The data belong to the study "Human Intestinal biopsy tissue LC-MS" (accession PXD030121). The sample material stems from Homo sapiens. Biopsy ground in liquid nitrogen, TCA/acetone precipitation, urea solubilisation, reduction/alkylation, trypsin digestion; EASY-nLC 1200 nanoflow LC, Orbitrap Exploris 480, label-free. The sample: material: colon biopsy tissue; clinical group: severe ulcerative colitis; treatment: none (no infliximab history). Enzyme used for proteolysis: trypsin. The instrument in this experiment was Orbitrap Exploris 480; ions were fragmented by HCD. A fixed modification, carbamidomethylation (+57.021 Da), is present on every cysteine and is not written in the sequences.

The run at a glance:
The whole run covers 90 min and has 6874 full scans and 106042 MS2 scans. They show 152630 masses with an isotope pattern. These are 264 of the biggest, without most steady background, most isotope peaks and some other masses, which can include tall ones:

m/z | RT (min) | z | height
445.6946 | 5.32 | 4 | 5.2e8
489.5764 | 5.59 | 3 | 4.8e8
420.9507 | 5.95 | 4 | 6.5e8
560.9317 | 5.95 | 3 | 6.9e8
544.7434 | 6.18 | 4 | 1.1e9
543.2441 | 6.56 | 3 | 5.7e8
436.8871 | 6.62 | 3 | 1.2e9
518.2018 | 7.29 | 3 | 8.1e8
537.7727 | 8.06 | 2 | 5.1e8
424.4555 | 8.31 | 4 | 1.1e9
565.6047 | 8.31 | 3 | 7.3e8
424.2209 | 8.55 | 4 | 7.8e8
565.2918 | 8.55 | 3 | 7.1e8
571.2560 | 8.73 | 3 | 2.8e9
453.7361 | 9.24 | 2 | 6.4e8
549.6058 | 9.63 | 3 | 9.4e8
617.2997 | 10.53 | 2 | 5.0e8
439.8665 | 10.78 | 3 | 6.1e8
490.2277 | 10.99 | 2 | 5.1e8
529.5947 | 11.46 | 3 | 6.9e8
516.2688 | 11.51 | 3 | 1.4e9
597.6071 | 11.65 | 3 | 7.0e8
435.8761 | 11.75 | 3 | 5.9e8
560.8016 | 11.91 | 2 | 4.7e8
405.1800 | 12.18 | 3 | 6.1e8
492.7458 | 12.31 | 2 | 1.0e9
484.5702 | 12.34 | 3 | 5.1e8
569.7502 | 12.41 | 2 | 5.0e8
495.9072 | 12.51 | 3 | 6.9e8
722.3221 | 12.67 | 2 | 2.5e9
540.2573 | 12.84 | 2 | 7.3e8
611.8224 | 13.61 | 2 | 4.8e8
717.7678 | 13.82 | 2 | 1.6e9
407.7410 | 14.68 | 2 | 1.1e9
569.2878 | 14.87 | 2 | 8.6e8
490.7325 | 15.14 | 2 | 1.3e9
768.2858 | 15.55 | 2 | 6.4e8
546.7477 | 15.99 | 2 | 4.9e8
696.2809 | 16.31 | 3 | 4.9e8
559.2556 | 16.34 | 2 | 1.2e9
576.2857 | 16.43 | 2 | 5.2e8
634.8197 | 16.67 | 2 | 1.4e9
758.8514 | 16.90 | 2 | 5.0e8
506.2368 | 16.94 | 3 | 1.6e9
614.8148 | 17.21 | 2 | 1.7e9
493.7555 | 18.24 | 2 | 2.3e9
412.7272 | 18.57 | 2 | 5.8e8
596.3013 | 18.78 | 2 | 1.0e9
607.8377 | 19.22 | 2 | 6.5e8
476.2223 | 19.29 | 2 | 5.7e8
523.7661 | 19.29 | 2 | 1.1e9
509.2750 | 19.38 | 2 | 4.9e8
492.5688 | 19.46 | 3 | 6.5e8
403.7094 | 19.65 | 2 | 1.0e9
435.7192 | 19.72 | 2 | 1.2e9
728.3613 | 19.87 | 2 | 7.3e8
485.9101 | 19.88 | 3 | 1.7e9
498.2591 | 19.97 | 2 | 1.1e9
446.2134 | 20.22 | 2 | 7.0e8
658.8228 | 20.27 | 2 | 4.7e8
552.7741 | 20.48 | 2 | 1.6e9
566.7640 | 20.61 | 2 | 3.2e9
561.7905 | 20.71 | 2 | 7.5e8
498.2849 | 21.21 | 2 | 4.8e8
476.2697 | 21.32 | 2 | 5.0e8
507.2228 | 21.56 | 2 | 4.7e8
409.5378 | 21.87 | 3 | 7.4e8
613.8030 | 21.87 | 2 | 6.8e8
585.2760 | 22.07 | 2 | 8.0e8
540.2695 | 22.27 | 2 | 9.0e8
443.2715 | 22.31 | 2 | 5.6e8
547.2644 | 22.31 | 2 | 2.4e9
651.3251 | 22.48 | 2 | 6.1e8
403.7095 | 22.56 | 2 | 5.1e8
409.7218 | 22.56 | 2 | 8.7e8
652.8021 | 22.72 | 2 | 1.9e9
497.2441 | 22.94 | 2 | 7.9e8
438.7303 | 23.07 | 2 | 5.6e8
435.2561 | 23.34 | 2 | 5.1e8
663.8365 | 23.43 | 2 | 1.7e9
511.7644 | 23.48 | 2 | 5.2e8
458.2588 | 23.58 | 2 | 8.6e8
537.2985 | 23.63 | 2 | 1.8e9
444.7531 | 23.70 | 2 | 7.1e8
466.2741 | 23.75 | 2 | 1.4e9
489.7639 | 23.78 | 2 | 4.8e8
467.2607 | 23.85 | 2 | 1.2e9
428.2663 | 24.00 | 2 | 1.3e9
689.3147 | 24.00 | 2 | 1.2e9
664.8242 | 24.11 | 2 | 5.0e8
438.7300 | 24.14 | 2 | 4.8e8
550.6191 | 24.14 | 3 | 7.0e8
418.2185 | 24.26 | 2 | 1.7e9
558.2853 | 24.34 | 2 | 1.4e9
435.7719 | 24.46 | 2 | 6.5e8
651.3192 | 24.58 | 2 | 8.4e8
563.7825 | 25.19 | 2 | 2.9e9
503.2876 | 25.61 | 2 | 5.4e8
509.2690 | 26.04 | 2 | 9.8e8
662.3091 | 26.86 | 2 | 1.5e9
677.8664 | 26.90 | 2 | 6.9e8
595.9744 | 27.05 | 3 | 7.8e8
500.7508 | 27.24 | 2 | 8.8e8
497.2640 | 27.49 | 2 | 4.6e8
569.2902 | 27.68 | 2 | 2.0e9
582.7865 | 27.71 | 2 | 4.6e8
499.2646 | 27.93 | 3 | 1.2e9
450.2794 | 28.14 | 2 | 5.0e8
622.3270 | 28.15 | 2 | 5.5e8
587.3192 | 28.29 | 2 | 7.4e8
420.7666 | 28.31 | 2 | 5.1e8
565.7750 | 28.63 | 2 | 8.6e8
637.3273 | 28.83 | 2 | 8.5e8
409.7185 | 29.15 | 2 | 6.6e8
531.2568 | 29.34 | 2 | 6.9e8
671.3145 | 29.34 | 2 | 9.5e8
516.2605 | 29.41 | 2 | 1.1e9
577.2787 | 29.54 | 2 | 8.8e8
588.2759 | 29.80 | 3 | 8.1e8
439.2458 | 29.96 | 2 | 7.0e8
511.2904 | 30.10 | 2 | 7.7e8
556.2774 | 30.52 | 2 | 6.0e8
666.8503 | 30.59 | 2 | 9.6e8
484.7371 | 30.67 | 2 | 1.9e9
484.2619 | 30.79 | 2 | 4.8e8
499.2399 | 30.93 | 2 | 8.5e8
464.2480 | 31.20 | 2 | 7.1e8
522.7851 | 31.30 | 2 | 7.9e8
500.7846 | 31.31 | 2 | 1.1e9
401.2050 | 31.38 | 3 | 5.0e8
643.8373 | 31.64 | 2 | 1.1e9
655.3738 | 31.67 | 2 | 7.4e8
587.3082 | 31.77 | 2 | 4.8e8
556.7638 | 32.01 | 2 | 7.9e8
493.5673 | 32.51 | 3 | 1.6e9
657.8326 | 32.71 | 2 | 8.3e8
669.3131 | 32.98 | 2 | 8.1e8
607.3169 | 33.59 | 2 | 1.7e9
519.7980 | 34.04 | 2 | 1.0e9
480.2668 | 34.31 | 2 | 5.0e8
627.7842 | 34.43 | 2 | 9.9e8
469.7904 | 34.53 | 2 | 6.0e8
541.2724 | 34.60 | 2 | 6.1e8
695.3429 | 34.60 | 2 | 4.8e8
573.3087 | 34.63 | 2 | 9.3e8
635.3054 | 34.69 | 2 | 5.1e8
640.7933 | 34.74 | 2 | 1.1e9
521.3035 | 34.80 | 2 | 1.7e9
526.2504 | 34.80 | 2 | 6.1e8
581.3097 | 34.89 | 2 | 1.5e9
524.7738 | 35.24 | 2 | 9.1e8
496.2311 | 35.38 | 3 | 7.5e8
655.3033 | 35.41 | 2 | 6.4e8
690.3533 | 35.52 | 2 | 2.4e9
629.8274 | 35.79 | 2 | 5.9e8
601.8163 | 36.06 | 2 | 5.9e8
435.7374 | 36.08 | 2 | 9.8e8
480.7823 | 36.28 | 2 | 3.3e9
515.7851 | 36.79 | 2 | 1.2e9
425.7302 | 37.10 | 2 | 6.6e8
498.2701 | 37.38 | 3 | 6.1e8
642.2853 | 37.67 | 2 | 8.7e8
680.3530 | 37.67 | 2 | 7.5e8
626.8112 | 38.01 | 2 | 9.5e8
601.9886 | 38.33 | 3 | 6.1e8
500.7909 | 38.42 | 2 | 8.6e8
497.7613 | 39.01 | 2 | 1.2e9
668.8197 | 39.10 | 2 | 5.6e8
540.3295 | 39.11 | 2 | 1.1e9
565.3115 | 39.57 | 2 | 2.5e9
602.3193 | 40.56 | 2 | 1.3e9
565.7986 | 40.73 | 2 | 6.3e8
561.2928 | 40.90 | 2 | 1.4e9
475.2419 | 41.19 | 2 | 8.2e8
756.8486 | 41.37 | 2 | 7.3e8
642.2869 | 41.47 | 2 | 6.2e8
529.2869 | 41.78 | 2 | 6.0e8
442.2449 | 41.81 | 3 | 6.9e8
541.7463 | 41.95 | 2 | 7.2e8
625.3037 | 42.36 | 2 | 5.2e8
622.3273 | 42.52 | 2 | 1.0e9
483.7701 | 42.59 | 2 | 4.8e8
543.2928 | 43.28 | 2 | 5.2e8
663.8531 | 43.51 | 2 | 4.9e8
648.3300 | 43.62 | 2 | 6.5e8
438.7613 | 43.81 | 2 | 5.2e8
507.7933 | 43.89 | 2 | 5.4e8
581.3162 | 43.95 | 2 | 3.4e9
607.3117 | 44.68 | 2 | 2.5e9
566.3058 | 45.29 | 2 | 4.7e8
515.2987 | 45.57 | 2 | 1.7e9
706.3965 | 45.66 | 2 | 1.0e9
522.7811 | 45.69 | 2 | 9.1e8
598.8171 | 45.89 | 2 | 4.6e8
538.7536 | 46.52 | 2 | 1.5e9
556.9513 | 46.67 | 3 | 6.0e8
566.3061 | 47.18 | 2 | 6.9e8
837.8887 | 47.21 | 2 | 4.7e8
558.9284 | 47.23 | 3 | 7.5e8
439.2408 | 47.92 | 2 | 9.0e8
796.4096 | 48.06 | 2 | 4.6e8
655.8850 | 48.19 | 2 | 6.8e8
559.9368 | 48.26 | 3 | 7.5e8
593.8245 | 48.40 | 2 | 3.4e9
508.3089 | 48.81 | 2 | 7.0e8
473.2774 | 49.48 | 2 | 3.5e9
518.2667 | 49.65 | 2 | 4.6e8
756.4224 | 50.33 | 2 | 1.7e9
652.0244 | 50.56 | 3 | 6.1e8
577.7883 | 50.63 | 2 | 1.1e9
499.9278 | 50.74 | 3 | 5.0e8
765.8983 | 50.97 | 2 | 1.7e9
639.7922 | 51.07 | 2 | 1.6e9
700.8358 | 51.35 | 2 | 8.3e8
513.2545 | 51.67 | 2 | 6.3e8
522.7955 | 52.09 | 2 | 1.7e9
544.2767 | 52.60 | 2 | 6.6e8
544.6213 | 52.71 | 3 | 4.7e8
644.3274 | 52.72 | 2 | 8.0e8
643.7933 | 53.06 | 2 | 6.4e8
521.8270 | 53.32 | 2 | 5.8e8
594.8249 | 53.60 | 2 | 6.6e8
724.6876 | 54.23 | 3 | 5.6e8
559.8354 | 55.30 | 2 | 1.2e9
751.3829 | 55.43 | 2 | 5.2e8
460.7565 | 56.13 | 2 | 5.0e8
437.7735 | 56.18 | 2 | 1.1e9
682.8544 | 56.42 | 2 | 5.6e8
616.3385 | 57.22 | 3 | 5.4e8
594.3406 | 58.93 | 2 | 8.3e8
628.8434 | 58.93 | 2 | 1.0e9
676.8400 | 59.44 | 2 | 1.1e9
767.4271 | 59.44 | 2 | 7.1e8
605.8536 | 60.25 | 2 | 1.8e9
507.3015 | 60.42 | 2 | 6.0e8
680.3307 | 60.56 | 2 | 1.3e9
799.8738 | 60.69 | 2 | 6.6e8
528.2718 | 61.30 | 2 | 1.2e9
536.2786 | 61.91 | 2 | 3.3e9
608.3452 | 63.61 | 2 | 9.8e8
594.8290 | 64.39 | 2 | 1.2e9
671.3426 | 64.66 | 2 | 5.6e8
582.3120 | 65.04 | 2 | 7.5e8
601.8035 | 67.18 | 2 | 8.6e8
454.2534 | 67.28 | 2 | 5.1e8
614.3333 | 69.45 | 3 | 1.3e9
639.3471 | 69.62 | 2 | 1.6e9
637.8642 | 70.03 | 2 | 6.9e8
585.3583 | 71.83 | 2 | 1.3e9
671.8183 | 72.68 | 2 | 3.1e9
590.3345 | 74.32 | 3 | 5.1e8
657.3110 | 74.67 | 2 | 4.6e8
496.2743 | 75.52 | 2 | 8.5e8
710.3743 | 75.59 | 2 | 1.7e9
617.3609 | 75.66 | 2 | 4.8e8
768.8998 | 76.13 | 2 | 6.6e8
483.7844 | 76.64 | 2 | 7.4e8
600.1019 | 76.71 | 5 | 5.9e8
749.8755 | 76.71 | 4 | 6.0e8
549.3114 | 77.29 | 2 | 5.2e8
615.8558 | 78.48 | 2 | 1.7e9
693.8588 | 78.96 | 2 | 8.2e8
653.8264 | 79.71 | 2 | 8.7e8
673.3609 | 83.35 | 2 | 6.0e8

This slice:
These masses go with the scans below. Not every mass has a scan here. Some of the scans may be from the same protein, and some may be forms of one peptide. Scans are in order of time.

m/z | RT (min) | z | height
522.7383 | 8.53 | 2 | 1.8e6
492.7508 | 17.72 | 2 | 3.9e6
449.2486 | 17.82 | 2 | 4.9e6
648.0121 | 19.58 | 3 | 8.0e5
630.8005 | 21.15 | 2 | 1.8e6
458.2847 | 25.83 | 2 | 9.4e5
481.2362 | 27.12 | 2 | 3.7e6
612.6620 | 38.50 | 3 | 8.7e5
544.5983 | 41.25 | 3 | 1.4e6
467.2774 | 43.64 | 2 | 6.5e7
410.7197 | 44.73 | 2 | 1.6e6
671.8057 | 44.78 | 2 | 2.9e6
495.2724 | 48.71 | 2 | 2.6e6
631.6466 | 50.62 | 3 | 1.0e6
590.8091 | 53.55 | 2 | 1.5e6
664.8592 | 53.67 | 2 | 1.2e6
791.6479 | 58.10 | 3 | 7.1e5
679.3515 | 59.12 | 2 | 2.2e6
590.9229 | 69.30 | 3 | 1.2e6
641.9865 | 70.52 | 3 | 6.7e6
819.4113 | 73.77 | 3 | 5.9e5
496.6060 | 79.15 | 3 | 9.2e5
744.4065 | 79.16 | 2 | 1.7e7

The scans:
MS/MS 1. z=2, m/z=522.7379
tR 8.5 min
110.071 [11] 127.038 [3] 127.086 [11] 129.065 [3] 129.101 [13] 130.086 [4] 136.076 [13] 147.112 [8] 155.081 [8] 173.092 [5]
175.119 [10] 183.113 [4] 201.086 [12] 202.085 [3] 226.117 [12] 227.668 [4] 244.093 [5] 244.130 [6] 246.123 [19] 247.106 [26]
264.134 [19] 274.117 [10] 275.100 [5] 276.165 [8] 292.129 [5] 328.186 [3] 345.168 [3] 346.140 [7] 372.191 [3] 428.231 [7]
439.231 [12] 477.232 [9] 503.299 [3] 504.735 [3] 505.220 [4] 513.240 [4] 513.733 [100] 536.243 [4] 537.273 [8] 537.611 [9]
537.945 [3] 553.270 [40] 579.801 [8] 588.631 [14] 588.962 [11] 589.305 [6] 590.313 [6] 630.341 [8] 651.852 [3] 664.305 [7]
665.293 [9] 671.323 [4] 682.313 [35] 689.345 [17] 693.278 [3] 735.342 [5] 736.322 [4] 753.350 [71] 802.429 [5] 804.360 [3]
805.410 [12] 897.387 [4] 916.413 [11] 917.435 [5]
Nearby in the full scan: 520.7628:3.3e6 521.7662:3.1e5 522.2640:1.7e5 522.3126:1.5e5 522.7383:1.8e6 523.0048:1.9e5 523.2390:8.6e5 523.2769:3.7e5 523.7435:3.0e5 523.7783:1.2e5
Fragment annotation: 136.076 (Y immonium), 173.092 (internal AE-CO), 175.119 (y1), 201.086 (internal AE), 244.093 (internal EN), 264.134 (a2), 274.117 (b2-H2O), 275.100 (b2-NH3), 276.165 (y2), 292.129 (b2), 346.140 (b3-NH3), 439.231 (y3), 513.733 (prec-H2O^2), 536.243 (y4-NH3), 553.270 (y4), 664.305 (y5-H2O), 665.293 (y5-NH3), 682.313 (y5), 735.342 (y6-H2O), 736.322 (y6-NH3), 753.350 (y6), 916.413 (y7)
Candidates:
* QYAENYTR: 99%
From: Leucine-rich repeat flightless-interacting protein 2 (LRRFIP2, Q9Y608)

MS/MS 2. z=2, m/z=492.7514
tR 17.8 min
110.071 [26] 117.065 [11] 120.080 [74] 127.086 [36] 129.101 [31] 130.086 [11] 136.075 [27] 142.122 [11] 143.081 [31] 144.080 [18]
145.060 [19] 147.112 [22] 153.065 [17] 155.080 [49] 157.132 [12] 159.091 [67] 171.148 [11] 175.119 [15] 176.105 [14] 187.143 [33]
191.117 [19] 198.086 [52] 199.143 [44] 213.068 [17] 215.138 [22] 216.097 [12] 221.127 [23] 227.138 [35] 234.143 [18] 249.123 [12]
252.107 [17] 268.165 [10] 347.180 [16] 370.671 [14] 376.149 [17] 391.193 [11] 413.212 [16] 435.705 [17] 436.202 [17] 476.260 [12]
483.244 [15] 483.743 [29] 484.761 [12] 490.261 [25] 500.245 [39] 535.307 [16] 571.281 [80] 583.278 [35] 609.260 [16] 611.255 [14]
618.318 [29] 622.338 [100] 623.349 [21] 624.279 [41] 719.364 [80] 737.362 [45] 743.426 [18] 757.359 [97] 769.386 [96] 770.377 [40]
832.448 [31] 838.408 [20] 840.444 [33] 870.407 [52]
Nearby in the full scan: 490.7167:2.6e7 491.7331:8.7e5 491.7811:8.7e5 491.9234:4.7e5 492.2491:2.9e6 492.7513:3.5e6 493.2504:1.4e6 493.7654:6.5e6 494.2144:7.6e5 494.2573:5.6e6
Fragment annotation: 117.065 (a2), 120.080 (F immonium), 129.101 (y1-H2O), 130.086 (y1-NH3), 145.060 (b2), 147.112 (y1), 198.086 (b3-H2O), 216.097 (b3), 234.143 (y2), 483.743 (prec-H2O^2), 535.307 (y5), 622.338 (y6), 840.444 (y8)
Candidates:
* GSAFSTSISK: 99%
From: Phenylalanine--tRNA ligase alpha subunit (FARSA, Q9Y285)

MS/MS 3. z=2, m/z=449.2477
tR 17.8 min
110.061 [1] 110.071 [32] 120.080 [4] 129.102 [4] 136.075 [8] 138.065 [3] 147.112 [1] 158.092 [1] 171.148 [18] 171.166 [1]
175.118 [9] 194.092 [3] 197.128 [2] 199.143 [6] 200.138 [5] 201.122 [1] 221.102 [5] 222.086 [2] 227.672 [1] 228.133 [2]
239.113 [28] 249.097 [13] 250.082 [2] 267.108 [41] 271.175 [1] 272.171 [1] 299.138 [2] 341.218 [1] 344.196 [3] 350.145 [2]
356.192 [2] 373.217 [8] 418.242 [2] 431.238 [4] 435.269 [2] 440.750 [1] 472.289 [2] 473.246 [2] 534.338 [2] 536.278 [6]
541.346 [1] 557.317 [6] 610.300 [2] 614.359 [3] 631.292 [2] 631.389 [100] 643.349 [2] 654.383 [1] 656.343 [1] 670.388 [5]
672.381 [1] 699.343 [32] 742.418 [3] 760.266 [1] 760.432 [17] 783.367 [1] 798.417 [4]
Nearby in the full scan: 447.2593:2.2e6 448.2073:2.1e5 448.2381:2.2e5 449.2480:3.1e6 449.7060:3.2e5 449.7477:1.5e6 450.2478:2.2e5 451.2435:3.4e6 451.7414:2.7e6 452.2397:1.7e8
Fragment annotation: 110.071 (H immonium), 120.080 (F immonium), 158.092 (y1-NH3), 175.118 (y1), 197.128 (internal PV), 239.113 (a2), 249.097 (b2-H2O), 267.108 (b2), 271.175 (y2-NH3), 344.196 (internal PVF), 418.242 (y3-NH3), 435.269 (y3), 534.338 (y4), 610.300 (b5), 614.359 (y5-NH3), 631.389 (y5), 742.418 (y6-H2O), 760.432 (y6)
Candidates:
* HEPVFIR: 99%
From: UPF0462 protein C4orf33 (C4orf33, Q8N1A6)

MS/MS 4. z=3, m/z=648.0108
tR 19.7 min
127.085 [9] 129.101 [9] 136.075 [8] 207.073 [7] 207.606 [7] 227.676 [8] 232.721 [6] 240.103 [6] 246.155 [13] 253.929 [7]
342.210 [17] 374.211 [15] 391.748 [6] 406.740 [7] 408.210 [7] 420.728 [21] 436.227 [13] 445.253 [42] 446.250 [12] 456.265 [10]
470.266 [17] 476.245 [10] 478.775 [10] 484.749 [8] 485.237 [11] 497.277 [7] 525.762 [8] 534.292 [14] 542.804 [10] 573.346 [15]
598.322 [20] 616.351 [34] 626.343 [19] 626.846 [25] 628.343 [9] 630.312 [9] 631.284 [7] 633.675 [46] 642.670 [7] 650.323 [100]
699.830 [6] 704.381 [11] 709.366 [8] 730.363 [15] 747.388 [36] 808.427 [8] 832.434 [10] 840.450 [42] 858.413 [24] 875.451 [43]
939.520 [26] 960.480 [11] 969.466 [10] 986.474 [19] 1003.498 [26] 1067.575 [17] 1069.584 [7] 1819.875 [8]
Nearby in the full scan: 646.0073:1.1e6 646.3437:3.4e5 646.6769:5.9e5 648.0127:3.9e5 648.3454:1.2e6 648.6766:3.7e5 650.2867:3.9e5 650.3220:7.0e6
Fragment annotation: 246.155 (y2), 374.211 (y3), 420.728 (b7^2), 445.253 (y4), 470.266 (b8^2), 497.277 (b4), 534.292 (b9^2), 598.322 (b5), 616.351 (y5), 730.363 (y6-NH3), 747.388 (y6), 840.450 (b7), 858.413 (y7-NH3), 875.451 (y7), 939.520 (b8), 986.474 (y8-NH3), 1003.498 (y8), 1067.575 (b9)
Candidates:
* RKPDTIEVQQMK(carb)AQAR: 90%
From: Moesin (MSN, P26038) (or a close relative)

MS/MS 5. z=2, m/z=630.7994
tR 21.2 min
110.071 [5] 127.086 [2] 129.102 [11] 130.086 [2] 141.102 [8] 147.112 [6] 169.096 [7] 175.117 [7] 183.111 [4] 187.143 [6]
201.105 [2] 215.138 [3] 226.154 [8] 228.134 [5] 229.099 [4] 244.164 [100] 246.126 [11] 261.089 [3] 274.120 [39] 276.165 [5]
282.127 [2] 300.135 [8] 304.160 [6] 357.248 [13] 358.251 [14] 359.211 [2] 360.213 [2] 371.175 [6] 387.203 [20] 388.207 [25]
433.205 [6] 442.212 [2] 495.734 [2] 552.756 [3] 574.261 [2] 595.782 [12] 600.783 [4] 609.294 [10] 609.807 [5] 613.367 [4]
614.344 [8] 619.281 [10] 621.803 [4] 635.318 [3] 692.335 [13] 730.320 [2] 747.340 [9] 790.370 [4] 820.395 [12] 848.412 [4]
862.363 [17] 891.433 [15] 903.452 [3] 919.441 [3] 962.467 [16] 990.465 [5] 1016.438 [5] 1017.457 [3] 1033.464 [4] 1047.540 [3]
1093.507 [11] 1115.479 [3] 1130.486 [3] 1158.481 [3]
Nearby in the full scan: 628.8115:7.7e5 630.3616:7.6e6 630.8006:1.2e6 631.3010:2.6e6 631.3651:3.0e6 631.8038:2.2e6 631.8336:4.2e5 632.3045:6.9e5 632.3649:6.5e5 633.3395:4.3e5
Fragment annotation: 175.117 (y1), 228.134 (b2), 304.160 (y2), 433.205 (y3), 574.261 (y8^2), 619.281 (y4), 621.803 (prec-H2O^2), 730.320 (y5-NH3), 747.340 (y5), 862.363 (y6), 1016.438 (y7-NH3), 1033.464 (y7), 1130.486 (y8-NH3)
Candidates:
* LNK(carb)DQWEER: 40%
* none of these: 60%
From: Moesin (MSN, P26038), if the peptide is right

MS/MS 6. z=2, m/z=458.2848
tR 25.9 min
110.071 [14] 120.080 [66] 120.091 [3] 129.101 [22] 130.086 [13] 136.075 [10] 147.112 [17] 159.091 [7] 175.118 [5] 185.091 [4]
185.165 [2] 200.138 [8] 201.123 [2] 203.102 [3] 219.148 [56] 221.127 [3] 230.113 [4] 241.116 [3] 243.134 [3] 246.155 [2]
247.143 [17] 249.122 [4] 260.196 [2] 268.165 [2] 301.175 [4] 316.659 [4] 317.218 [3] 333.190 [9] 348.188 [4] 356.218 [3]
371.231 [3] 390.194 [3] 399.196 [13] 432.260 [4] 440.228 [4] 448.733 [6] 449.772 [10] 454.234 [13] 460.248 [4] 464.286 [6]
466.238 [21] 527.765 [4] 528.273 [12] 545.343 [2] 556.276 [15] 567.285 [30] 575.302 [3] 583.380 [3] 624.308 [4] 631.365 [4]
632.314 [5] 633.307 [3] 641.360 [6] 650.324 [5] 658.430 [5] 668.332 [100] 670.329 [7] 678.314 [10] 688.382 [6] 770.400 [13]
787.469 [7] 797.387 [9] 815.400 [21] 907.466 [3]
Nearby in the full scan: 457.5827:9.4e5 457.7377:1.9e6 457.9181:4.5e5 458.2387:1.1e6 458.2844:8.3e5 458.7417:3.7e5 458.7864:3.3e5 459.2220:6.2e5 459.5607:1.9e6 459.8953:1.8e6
Fragment annotation: 129.101 (y1-H2O), 130.086 (y1-NH3), 147.112 (y1), 159.091 (W immonium), 241.116 (b2-NH3), 333.190 (y2), 371.231 (b3), 432.260 (y3), 449.772 (prec-NH3^2), 545.343 (y4), 583.380 (b5), 658.430 (y5), 787.469 (y6)
Candidates:
* KEIIVWK: 90%
From: C-X-C motif chemokine 13 (CXCL13, O43927)
Likely also present: VFTTGFSR (2+), giving 175.118 (y1), 247.143 (b2), 348.188 (b3), 466.238 (y4), 567.285 (y5), 668.332 (y6), 815.400 (y7)

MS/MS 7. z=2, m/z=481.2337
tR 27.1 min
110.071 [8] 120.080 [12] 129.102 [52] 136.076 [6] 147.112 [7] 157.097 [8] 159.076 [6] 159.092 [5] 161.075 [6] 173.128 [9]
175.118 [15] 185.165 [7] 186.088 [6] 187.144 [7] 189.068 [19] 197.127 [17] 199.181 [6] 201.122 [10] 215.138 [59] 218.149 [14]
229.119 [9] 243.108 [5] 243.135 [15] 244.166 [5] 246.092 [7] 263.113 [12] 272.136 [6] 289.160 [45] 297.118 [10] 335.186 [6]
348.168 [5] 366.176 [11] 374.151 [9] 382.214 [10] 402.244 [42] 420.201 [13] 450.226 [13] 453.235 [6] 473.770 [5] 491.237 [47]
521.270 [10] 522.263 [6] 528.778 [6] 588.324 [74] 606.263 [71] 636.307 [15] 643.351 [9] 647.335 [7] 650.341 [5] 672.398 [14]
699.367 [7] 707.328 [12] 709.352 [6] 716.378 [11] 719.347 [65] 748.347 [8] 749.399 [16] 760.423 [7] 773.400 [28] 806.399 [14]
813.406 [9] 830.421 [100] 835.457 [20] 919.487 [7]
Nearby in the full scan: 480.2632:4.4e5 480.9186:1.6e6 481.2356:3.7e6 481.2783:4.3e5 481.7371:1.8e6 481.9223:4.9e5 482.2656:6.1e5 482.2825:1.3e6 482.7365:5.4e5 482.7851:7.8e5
Fragment annotation: 159.092 (W immonium), 161.075 (a2), 175.118 (y1), 189.068 (b2), 243.108 (internal GGQ), 246.092 (b3), 272.136 (y3-NH3), 289.160 (y3), 374.151 (b4), 402.244 (y4), 588.324 (y5), 716.378 (y6), 773.400 (y7), 813.406 (y8-NH3), 830.421 (y8)
Candidates:
* MGGQWLGGR: 99%
From: Nucleolysin TIAR (TIAL1, Q01085) (or a close relative)

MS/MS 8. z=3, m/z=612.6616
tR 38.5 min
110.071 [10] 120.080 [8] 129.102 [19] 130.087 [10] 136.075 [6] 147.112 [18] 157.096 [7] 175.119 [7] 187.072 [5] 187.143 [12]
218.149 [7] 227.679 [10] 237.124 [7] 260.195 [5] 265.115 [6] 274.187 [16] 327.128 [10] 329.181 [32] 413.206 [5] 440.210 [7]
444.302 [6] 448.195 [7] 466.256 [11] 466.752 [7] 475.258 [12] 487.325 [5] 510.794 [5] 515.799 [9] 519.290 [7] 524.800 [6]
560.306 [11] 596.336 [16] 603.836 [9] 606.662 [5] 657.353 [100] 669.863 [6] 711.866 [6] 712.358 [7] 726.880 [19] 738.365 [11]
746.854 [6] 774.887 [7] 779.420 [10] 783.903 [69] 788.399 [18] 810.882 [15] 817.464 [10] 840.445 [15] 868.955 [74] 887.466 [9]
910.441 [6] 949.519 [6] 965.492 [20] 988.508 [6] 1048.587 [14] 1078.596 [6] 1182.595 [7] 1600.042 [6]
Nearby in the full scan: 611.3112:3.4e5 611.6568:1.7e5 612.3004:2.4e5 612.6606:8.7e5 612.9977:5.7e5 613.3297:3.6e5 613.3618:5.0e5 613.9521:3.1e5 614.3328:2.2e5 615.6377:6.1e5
Fragment annotation: 129.102 (a2), 130.087 (y1-NH3), 147.112 (y1), 157.096 (b2), 218.149 (y2), 327.128 (internal PGGD), 329.181 (y7^2), 440.210 (internal PGGDL), 466.256 (b9-H2O^2), 466.752 (b9-NH3^2), 475.258 (b9^2), 524.800 (b10^2), 560.306 (y6), 606.662 (prec-H2O^3), 657.353 (y7), 669.863 (y13^2), 726.880 (y14^2), 783.903 (y15^2), 788.399 (y8), 840.445 (y16^2), 868.955 (y17^2), 887.466 (y9), 949.519 (b9), 988.508 (y10), 1048.587 (b10)
Candidates:
* VGINNRPPTVMPGGDLAK: 99%
From: Tubulin alpha chain-like 3 (TUBAL3, A6NHL2)

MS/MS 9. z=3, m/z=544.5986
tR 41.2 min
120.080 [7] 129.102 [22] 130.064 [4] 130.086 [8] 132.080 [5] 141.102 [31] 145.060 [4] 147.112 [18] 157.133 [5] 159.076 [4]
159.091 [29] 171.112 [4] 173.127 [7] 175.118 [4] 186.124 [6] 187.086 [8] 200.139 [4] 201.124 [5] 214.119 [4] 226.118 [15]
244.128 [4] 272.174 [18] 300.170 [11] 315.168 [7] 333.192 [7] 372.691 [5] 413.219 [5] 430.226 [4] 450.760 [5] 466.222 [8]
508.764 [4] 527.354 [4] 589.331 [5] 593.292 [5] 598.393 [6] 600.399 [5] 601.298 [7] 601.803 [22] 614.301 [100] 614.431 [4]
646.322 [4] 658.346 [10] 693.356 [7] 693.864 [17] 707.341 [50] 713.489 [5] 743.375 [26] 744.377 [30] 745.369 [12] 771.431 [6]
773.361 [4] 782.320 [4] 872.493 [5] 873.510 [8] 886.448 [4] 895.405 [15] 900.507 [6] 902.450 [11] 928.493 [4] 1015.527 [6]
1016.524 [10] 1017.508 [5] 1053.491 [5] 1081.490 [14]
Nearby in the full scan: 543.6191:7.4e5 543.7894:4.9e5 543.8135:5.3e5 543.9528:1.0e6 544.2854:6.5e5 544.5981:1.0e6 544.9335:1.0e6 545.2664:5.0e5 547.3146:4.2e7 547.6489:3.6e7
Fragment annotation: 145.060 (b2), 201.124 (y2-H2O), 226.118 (b3-H2O), 244.128 (b3), 430.226 (b5), 658.346 (b7), 745.369 (a8), 773.361 (b8)
Candidates:
* GSVVSEVDDISIPDLS: 45%
* none of these: 55%
From: Leucine-rich repeat flightless-interacting protein 2 (LRRFIP2, Q9Y608), if the peptide is right

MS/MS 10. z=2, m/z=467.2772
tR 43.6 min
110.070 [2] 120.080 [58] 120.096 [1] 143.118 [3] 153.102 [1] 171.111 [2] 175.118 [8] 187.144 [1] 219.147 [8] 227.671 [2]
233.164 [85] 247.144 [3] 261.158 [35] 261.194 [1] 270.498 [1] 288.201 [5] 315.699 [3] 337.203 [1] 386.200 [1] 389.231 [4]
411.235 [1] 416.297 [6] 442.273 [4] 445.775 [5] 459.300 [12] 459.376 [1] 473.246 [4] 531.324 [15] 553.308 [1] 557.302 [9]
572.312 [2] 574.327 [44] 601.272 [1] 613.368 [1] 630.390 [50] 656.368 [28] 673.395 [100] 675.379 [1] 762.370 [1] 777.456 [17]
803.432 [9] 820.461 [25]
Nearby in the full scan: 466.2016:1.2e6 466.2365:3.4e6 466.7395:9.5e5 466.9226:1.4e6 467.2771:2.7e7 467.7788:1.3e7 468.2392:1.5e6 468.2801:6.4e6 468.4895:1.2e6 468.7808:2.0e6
Fragment annotation: 120.080 (F immonium), 175.118 (y1), 219.147 (internal FV-CO), 233.164 (a2), 247.144 (internal FV), 261.158 (b2), 288.201 (y2), 337.203 (y5^2), 386.200 (internal VDK(carb)), 442.273 (y3-NH3), 459.300 (y3), 557.302 (y4-NH3), 574.327 (y4), 656.368 (y5-NH3), 673.395 (y5), 803.432 (y6-NH3), 820.461 (y6)
Candidates:
* LFVDK(carb)IR: 90%
From: ATP synthase peripheral stalk subunit F6, mitochondrial (ATP5PF, P18859)

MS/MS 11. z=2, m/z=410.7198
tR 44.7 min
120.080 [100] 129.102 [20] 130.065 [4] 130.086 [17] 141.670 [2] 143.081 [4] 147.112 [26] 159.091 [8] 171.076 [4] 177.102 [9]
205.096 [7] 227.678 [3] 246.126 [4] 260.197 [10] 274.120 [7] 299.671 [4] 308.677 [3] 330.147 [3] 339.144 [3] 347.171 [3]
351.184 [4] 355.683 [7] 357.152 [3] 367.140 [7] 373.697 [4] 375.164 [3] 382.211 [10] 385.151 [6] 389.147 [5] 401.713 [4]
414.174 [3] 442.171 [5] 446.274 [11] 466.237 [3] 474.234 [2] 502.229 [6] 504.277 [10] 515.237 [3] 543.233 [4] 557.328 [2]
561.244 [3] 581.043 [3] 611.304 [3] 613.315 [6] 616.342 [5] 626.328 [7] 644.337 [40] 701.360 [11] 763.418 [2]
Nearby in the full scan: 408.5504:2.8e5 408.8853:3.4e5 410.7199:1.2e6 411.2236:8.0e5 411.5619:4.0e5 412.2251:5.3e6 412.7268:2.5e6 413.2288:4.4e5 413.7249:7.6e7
Fragment annotation: 120.080 (F immonium), 129.102 (y1-H2O), 130.086 (y1-NH3), 143.081 (internal ST(-h2o)-CO), 147.112 (y1), 159.091 (W immonium), 171.076 (internal ST(-h2o)), 177.102 (a2), 205.096 (b2), 260.197 (y2), 274.120 (b3-H2O), 299.671 (y5-H2O^2), 308.677 (y5^2), 347.171 (a4), 357.152 (b4-H2O), 373.697 (y6-NH3^2), 375.164 (b4), 382.211 (y6^2), 401.713 (prec-H2O^2), 446.274 (y3), 543.233 (b5-H2O), 561.244 (b5), 616.342 (y5), 763.418 (y6)
Candidates:
* GFST(-h2o)WLK: 60%
* GFS(-h2o)TWLK: 30%
The peaks do not settle the modification site.
From: Moesin (MSN, P26038)

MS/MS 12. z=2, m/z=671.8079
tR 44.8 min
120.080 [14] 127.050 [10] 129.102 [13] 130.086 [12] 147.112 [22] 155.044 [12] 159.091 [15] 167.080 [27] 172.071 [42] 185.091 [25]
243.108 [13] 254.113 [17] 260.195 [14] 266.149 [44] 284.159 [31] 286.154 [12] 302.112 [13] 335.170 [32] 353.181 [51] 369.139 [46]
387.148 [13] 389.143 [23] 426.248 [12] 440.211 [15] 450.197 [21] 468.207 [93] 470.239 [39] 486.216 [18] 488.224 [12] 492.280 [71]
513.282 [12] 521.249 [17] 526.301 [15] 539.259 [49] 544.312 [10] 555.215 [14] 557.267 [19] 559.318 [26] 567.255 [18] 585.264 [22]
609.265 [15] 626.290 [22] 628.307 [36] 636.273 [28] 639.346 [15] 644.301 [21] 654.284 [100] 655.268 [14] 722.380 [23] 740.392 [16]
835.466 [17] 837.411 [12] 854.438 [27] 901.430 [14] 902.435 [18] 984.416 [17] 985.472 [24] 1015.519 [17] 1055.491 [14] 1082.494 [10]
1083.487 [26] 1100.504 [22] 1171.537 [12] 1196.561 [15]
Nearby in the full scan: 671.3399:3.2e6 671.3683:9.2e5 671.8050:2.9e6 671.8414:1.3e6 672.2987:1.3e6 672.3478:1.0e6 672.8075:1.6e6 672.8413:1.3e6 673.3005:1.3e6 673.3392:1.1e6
Fragment annotation: 120.080 (F immonium), 129.102 (y1-H2O), 130.086 (y1-NH3), 147.112 (y1), 155.044 (b2-NH3), 172.071 (b2), 243.108 (b3), 492.280 (y4), 639.346 (y5), 722.380 (y6-H2O), 740.392 (y6), 837.411 (y7-NH3), 854.438 (y7), 985.472 (y8), 1082.494 (y9-H2O), 1083.487 (y9-NH3), 1100.504 (y9), 1171.537 (y10)
Candidates:
* GNADMNTFPTFK: 99%
From: ATP synthase peripheral stalk subunit F6, mitochondrial (ATP5PF, P18859)

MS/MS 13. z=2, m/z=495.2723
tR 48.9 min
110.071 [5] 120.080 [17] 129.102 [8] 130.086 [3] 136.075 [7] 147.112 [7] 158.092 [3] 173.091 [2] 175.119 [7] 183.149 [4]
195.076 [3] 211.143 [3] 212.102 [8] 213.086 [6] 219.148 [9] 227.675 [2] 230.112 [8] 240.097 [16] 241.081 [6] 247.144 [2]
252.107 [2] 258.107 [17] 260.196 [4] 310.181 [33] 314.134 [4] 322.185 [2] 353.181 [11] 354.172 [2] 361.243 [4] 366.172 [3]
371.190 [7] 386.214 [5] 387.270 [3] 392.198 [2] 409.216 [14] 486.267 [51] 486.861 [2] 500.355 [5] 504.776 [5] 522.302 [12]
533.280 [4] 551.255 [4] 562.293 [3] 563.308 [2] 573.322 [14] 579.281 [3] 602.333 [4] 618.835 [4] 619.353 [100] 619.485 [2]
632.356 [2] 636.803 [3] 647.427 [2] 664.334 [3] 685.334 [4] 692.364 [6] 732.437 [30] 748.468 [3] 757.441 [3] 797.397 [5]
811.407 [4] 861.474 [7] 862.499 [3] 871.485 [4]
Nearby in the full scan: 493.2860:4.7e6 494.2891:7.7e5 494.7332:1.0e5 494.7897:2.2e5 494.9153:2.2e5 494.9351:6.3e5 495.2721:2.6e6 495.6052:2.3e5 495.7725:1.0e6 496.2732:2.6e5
Fragment annotation: 120.080 (F immonium), 158.092 (y1-NH3), 175.119 (y1), 183.149 (internal LP-CO), 211.143 (internal LP), 230.112 (a2), 240.097 (b2-H2O), 241.081 (b2-NH3), 258.107 (b2), 310.181 (y5^2), 322.185 (y2), 353.181 (b3-H2O), 371.190 (b3), 409.216 (y3), 486.267 (prec-H2O^2), 522.302 (y4), 602.333 (y5-NH3), 619.353 (y5), 732.437 (y6), 861.474 (y7)
Candidates:
* QELPLSFR: 99%
From: UPF0462 protein C4orf33 (C4orf33, Q8N1A6)
Likely also present: VFLDHNALPDTLK (3+), giving 147.112 (y1), 247.144 (b2), 260.196 (y2), 361.243 (y3), 573.322 (y5), 757.441 (y7), 871.485 (y8)

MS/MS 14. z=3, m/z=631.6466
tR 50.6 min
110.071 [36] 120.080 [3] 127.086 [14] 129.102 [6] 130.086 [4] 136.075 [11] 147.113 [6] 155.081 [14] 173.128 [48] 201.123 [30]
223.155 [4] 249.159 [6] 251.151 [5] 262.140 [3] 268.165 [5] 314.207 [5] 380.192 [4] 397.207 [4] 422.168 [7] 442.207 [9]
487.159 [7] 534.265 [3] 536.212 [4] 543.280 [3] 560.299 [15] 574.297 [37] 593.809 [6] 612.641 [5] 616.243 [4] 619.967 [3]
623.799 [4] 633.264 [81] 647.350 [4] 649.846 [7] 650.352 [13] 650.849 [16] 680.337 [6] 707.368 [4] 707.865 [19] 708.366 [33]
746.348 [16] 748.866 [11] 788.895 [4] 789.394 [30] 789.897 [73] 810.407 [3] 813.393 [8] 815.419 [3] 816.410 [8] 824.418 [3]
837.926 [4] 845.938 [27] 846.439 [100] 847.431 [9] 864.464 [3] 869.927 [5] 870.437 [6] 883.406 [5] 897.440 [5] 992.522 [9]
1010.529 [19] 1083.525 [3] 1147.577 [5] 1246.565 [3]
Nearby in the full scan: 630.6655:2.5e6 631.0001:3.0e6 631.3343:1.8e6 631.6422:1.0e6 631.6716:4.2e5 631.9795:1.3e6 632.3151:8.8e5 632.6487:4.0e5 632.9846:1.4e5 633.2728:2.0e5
Fragment annotation: 110.071 (H immonium), 127.086 (a2), 129.102 (y1-H2O), 130.086 (y1-NH3), 136.075 (Y immonium), 147.113 (y1), 155.081 (b2), 173.128 (internal SL-CO), 201.123 (internal SL), 223.155 (internal HL-CO), 251.151 (internal HL), 262.140 (y2), 268.165 (b3), 380.192 (internal LEH), 397.207 (b4), 422.168 (y3), 442.207 (y7^2), 487.159 (internal PNCD), 534.265 (b5), 536.212 (y4), 574.297 (b10^2), 612.641 (y15^3), 616.243 (y5-NH3), 623.799 (y10^2), 633.264 (y5), 647.350 (b6), 680.337 (y11^2), 746.348 (y6), 748.866 (y12^2), 810.407 (b7), 813.393 (y13^2), 816.410 (b14^2), 869.927 (y14^2), 883.406 (y7), 897.440 (b8), 992.522 (b9-H2O), 1010.529 (b9), 1083.525 (y9), 1147.577 (b10)
Candidates:
* GPLEHLYSLHIPNCDK: 99%
From: Insulin-like growth factor-binding protein 2 (IGFBP2, P18065)

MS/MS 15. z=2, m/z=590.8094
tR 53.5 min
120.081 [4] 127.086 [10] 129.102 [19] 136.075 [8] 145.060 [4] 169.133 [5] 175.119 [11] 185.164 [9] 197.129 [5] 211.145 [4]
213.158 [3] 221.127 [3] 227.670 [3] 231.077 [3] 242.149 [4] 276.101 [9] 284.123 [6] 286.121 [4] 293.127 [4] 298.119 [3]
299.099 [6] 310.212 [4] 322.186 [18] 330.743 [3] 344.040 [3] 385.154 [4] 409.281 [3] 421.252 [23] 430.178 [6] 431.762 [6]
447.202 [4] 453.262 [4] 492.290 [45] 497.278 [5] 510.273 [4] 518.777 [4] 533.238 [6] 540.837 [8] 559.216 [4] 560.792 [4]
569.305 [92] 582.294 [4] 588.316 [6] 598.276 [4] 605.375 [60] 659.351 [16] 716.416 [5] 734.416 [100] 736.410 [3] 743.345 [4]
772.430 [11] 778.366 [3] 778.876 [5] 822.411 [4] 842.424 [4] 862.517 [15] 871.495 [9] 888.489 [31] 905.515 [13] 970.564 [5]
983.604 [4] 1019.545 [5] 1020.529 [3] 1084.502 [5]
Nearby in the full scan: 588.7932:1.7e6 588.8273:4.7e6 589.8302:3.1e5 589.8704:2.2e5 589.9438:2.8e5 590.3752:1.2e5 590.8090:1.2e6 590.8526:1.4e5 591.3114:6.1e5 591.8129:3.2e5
Fragment annotation: 120.081 (F immonium), 145.060 (b2), 175.119 (y1), 276.101 (b3), 322.186 (y2), 421.252 (y3), 430.178 (b4-NH3), 447.202 (b4), 453.262 (y7^2), 492.290 (y4), 510.273 (y8-NH3^2), 518.777 (y8^2), 559.216 (b5-NH3), 582.294 (prec-NH3^2), 605.375 (y5), 734.416 (y6), 743.345 (b7-NH3), 888.489 (y7-NH3), 905.515 (y7)
Candidates:
* SGMK(carb)ELAVFR: 90%
From: Insulin-like growth factor-binding protein 2 (IGFBP2, P18065)

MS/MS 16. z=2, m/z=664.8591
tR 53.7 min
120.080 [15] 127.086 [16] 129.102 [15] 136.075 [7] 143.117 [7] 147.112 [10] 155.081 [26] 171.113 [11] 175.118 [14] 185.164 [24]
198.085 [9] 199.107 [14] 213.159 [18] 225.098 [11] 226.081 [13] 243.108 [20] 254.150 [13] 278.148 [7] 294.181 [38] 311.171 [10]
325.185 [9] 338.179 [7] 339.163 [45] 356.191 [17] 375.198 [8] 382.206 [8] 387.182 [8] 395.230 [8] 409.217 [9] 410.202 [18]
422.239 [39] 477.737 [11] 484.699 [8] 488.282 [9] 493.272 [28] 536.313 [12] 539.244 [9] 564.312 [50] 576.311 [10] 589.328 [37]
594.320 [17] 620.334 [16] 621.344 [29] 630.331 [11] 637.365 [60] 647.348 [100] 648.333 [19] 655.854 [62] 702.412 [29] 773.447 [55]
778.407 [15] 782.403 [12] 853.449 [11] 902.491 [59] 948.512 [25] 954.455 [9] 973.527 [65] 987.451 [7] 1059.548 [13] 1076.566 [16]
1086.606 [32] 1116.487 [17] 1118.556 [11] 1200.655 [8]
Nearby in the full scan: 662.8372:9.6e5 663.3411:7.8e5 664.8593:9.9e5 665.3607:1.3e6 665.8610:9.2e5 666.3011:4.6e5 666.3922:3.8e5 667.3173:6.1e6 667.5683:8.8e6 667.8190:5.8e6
Fragment annotation: 175.118 (y1), 225.098 (b2-H2O), 226.081 (b2-NH3), 243.108 (b2), 338.179 (b3-H2O), 339.163 (b3-NH3), 356.191 (b3), 375.198 (y3), 409.217 (b4-H2O), 410.202 (b4-NH3), 488.282 (y4), 539.244 (b5-NH3), 589.328 (y5), 655.854 (prec-H2O^2), 702.412 (y6), 773.447 (y7), 902.491 (y8), 973.527 (y9), 1086.606 (y10), 1200.655 (y11)
Candidates:
* QNLAEAITLAER: 99%
From: Golgin subfamily A member 5 (GOLGA5, Q8TBA6)

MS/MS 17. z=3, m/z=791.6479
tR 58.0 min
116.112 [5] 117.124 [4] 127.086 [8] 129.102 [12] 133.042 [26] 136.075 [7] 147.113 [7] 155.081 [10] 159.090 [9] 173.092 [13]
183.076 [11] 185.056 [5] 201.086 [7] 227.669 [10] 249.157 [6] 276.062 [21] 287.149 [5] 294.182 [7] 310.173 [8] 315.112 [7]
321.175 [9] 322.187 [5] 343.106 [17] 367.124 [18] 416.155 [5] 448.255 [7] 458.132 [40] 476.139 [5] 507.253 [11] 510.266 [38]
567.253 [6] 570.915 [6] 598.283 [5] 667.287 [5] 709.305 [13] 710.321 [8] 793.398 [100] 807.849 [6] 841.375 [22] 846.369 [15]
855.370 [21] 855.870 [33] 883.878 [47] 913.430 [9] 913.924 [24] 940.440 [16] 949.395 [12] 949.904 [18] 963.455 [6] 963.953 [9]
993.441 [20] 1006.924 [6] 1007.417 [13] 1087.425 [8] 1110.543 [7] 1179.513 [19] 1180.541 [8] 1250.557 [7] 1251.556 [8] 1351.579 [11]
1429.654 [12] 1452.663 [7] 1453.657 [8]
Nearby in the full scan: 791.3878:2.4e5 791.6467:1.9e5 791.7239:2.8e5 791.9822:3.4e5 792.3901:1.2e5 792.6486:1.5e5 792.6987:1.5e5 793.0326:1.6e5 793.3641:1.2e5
Fragment annotation: 129.102 (y1-H2O), 133.042 (C(cam) immonium), 147.113 (y1), 159.090 (W immonium), 173.092 (a2), 183.076 (b2-H2O), 201.086 (b2), 315.112 (internal GPC), 321.175 (y3), 343.106 (b3-H2O), 416.155 (internal GPCT), 458.132 (b4-H2O), 476.139 (b4), 507.253 (y4), 667.287 (y11-H2O^2), 709.305 (y6), 846.369 (y7), 855.370 (y14^2), 855.870 (y14^2 M+1), 883.878 (y15^2), 949.395 (y16^2), 949.904 (y16^2 M+1), 993.441 (y8), 1006.924 (y17^2), 1179.513 (y9), 1250.557 (y10), 1251.556 (y10 M+1), 1351.579 (y11), 1452.663 (y12), 1453.657 (y12 M+1)
Candidates:
* EACDMGPCTTAWFHSDWSSK: 99%
From: ADAMTS-like protein 4 (ADAMTSL4, Q6UY14)

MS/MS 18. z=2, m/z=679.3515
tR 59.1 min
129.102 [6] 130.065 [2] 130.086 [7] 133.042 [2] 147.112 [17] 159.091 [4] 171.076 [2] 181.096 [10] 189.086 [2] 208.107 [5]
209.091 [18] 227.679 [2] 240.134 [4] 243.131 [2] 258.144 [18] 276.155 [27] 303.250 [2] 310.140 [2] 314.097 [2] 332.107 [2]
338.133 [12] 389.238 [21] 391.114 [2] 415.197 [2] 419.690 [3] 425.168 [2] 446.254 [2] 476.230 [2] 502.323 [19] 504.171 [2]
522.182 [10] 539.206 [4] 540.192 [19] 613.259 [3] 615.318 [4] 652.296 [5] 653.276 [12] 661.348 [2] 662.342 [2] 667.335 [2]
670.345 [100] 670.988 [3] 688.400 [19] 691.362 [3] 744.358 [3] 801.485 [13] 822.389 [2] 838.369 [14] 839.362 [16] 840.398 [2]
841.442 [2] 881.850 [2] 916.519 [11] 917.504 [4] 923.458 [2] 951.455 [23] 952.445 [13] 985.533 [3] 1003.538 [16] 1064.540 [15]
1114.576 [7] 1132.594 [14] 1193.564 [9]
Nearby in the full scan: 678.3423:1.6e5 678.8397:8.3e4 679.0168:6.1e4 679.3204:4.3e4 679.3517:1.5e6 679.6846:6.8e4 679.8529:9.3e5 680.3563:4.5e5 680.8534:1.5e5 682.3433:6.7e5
Fragment annotation: 129.102 (y1-H2O), 130.086 (y1-NH3), 147.112 (y1), 159.091 (W immonium), 208.107 (b2-H2O), 209.091 (b2-NH3), 243.131 (internal IE), 258.144 (y2-H2O), 276.155 (y2), 314.097 (internal ESD-H2O), 332.107 (internal ESD), 338.133 (b3-NH3), 389.238 (y3), 415.197 (internal DLW), 425.168 (b4-NH3), 502.323 (y4), 539.206 (b5-H2O), 540.192 (b5-NH3), 615.318 (y10^2), 652.296 (b6-H2O), 653.276 (b6-NH3), 670.345 (prec-H2O^2), 688.400 (y5), 801.485 (y6), 838.369 (b7-H2O), 839.362 (b7-NH3), 916.519 (y7), 951.455 (b8-H2O), 952.445 (b8-NH3), 985.533 (y8-H2O), 1003.538 (y8), 1064.540 (b9-H2O), 1114.576 (y9-H2O), 1132.594 (y9)
Candidates:
* QPESDLWLIEK: 99%
From: UPF0462 protein C4orf33 (C4orf33, Q8N1A6)

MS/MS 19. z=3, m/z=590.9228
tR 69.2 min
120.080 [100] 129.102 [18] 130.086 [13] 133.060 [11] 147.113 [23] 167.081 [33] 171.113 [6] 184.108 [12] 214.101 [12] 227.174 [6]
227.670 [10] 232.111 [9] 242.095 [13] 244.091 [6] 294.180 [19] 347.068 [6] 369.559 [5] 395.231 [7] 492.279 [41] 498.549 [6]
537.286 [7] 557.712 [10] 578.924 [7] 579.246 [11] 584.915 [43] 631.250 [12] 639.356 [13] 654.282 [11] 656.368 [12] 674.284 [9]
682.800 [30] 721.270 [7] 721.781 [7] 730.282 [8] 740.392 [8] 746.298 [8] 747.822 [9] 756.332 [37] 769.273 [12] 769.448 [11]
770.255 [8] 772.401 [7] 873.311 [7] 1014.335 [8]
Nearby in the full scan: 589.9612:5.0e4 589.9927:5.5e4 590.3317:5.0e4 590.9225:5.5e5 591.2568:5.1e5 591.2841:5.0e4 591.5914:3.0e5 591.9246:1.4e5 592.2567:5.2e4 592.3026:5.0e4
Against scan 12, this peptide measures about 428.15 Da heavier. Shared peaks include that scan's y1, y4, y5 and y6.
Fragment annotation: 120.080 (F immonium), 129.102 (y1-H2O), 130.086 (y1-NH3), 147.113 (y1), 232.111 (a2), 242.095 (b2-H2O), 294.180 (y2), 395.231 (y3), 492.279 (y4), 584.915 (prec-H2O^3), 639.356 (y5), 654.282 (y11^2), 674.284 (y12-NH3^2), 682.800 (y12^2), 740.392 (y6), 747.822 (y13-NH3^2), 756.332 (y13^2), 769.273 (b7-NH3), 1014.335 (b9-NH3)
Candidates:
* QMFGNADMNTFPTFK with a sodium ion in place of a proton (+21.982 Da); the site is not settled: 90%
From: ATP synthase peripheral stalk subunit F6, mitochondrial (ATP5PF, P18859)

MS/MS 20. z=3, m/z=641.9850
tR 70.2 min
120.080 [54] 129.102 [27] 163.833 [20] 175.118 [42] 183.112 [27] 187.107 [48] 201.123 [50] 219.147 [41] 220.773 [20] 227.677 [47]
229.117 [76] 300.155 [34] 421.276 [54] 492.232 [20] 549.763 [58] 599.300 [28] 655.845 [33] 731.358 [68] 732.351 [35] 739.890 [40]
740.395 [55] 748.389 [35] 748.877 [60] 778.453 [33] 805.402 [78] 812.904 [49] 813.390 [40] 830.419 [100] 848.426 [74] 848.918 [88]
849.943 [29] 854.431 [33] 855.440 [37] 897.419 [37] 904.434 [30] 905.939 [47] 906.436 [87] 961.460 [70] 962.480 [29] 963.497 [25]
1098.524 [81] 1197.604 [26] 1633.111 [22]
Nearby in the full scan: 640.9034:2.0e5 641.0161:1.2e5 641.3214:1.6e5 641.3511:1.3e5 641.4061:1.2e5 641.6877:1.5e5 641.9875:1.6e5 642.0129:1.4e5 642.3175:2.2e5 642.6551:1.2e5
Fragment annotation: 175.118 (y1), 201.123 (a2), 229.117 (b2), 300.155 (b3), 549.763 (y10^2), 599.300 (y11^2), 655.845 (y12^2), 748.389 (y14^2), 812.904 (y15^2), 813.390 (y8-NH3), 830.419 (y8), 848.426 (y16^2), 897.419 (y17-NH3^2), 905.939 (y17^2), 906.436 (y17^2 M+1), 961.460 (y9), 962.480 (prec^2), 963.497 (b9), 1098.524 (y10), 1197.604 (y11)
Candidates:
* LDAENAIVHMGGQWLGGR: 99%
From: Nucleolysin TIAR (TIAL1, Q01085)

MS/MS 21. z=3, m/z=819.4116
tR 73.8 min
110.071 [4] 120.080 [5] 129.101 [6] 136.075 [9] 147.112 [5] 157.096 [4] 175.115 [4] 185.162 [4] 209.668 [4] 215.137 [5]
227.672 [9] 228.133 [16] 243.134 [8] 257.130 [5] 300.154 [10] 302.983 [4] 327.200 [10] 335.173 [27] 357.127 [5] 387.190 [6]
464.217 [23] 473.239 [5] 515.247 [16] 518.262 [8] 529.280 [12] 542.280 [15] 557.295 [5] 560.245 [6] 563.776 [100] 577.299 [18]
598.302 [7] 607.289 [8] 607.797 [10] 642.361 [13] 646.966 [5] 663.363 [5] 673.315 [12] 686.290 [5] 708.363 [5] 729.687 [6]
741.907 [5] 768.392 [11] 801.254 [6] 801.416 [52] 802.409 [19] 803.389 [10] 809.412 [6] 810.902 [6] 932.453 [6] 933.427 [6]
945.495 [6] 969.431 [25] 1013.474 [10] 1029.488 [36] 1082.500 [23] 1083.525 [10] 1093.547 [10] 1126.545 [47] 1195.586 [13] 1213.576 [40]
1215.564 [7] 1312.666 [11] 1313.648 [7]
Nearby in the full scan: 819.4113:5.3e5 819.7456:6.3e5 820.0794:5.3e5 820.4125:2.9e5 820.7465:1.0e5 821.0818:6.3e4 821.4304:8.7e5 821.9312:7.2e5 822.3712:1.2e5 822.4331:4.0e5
Fragment annotation: 215.137 (internal TL), 228.133 (b2), 243.134 (internal EI), 327.200 (b3), 515.247 (y9^2), 529.280 (b5), 563.776 (y10^2), 607.289 (y11^2), 642.361 (b6), 802.409 (b7), 803.389 (y7), 932.453 (y8), 1013.474 (b9-H2O), 1029.488 (y9), 1126.545 (y10), 1195.586 (y11-H2O), 1213.576 (y11), 1312.666 (y12), 1313.648 (b12-NH3)
Candidates:
* INVAMICQTLVSPPEGNQEISR: 99%
From: Ceramide transfer protein (CERT1, Q9Y5P4)

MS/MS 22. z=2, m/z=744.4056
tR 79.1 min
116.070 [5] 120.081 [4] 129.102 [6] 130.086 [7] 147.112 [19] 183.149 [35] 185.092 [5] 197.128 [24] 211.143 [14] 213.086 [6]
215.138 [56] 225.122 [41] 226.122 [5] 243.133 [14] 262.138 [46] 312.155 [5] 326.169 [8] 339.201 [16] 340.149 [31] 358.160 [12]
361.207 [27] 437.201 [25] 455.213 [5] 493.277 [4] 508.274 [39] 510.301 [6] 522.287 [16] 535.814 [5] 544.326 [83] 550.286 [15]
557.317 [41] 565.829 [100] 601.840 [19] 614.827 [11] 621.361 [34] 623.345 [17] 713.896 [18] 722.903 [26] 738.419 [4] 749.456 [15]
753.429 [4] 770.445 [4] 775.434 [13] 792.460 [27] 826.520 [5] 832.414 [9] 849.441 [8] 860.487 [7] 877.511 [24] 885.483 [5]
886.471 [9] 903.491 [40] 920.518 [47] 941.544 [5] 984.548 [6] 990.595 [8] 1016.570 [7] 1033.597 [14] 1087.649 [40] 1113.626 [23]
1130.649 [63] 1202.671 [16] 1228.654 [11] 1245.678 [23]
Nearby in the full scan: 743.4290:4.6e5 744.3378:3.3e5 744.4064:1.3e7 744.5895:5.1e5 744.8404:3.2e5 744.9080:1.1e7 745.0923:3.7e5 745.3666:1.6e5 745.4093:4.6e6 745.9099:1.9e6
Fragment annotation: 120.081 (F immonium), 129.102 (y1-H2O), 130.086 (y1-NH3), 147.112 (y1), 183.149 (internal PI-CO), 185.092 (internal DP-CO), 211.143 (internal PI), 213.086 (internal DP), 215.138 (a2), 225.122 (b2-H2O), 243.133 (b2), 262.138 (y2), 326.169 (internal LDP), 339.201 (internal PIQ), 340.149 (b3-H2O), 358.160 (b3), 361.207 (y3), 437.201 (b4-H2O), 455.213 (b4), 508.274 (y4), 510.301 (internal PIQK(carb)), 550.286 (b5-H2O), 557.317 (y9-NH3^2), 565.829 (y9^2), 614.827 (y10-NH3^2), 621.361 (y5), 623.345 (y10^2), 775.434 (y6-NH3), 792.460 (y6), 849.441 (b7-H2O), 903.491 (y7-NH3), 920.518 (y7), 1016.570 (y8-NH3), 1033.597 (y8), 1113.626 (y9-NH3), 1130.649 (y9), 1228.654 (y10-NH3), 1245.678 (y10)
Candidates:
* ELDPIQK(carb)LFVDK: 90%
From: ATP synthase peripheral stalk subunit F6, mitochondrial (ATP5PF, P18859)

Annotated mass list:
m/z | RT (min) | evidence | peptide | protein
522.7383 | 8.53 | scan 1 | QYAENYTR | LRRFIP2
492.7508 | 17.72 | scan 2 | GSAFSTSISK | FARSA
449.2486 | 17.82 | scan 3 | HEPVFIR | C4orf33
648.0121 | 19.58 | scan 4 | RKPDTIEVQQMK(carb)AQAR | MSN (or a close relative)
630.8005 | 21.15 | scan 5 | LNK(carb)DQWEER (only a guess) | MSN, if the peptide is right
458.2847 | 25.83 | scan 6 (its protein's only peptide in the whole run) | KEIIVWK | CXCL13 (rests on one peptide)
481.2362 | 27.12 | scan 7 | MGGQWLGGR | TIAL1 (or a close relative)
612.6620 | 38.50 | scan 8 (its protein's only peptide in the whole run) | VGINNRPPTVMPGGDLAK | TUBAL3 (rests on one peptide)
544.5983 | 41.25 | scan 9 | GSVVSEVDDISIPDLS (only a guess) | LRRFIP2, if the peptide is right
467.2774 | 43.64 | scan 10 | LFVDK(carb)IR | ATP5PF
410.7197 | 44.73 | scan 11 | GFST(-h2o)WLK (site uncertain) | MSN
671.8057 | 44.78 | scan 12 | GNADMNTFPTFK | ATP5PF
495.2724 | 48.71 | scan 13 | QELPLSFR | C4orf33
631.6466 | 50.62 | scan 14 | GPLEHLYSLHIPNCDK | IGFBP2
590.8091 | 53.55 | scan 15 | SGMK(carb)ELAVFR | IGFBP2
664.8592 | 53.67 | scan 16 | QNLAEAITLAER | GOLGA5
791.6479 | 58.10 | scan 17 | EACDMGPCTTAWFHSDWSSK | ADAMTSL4
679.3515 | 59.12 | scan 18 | QPESDLWLIEK | C4orf33
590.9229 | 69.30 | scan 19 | QMFGNADMNTFPTFK with a sodium ion in place of a proton (+21.982 Da) (unlocalised) | ATP5PF
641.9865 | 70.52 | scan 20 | LDAENAIVHMGGQWLGGR | TIAL1
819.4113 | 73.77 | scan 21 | INVAMICQTLVSPPEGNQEISR | CERT1
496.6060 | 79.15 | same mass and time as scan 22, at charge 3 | ELDPIQK(carb)LFVDK | ATP5PF
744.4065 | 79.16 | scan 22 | ELDPIQK(carb)LFVDK | ATP5PF

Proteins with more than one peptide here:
- Scans 3, 13 and 18: 3 peptides of UPF0462 protein C4orf33 (C4orf33, Q8N1A6). These scans cover residues 16-22, 99-106 and 186-196 of its 199 residues.
- Scans 4 and 11: 2 peptides of Moesin (MSN, P26038). These scans cover residues 54-60 and 295-310 of its 577 residues. 1 of the peptides could also come from a close relative. Scan 5 may belong here too.
- Scans 7 and 20: 2 peptides of Nucleolysin TIAR (TIAL1, Q01085). These scans cover residues 149-166 of its 375 residues. 1 of the peptides could also come from a close relative.
- Scans 10, 12, 19 and 22: 4 peptides of ATP synthase peripheral stalk subunit F6, mitochondrial (ATP5PF, P18859). These scans cover residues 35-48 and 80-94 of its 108 residues.
- Scans 14 and 15: 2 peptides of Insulin-like growth factor-binding protein 2 (IGFBP2, P18065). These scans cover residues 183-192 and 248-263 of its 325 residues.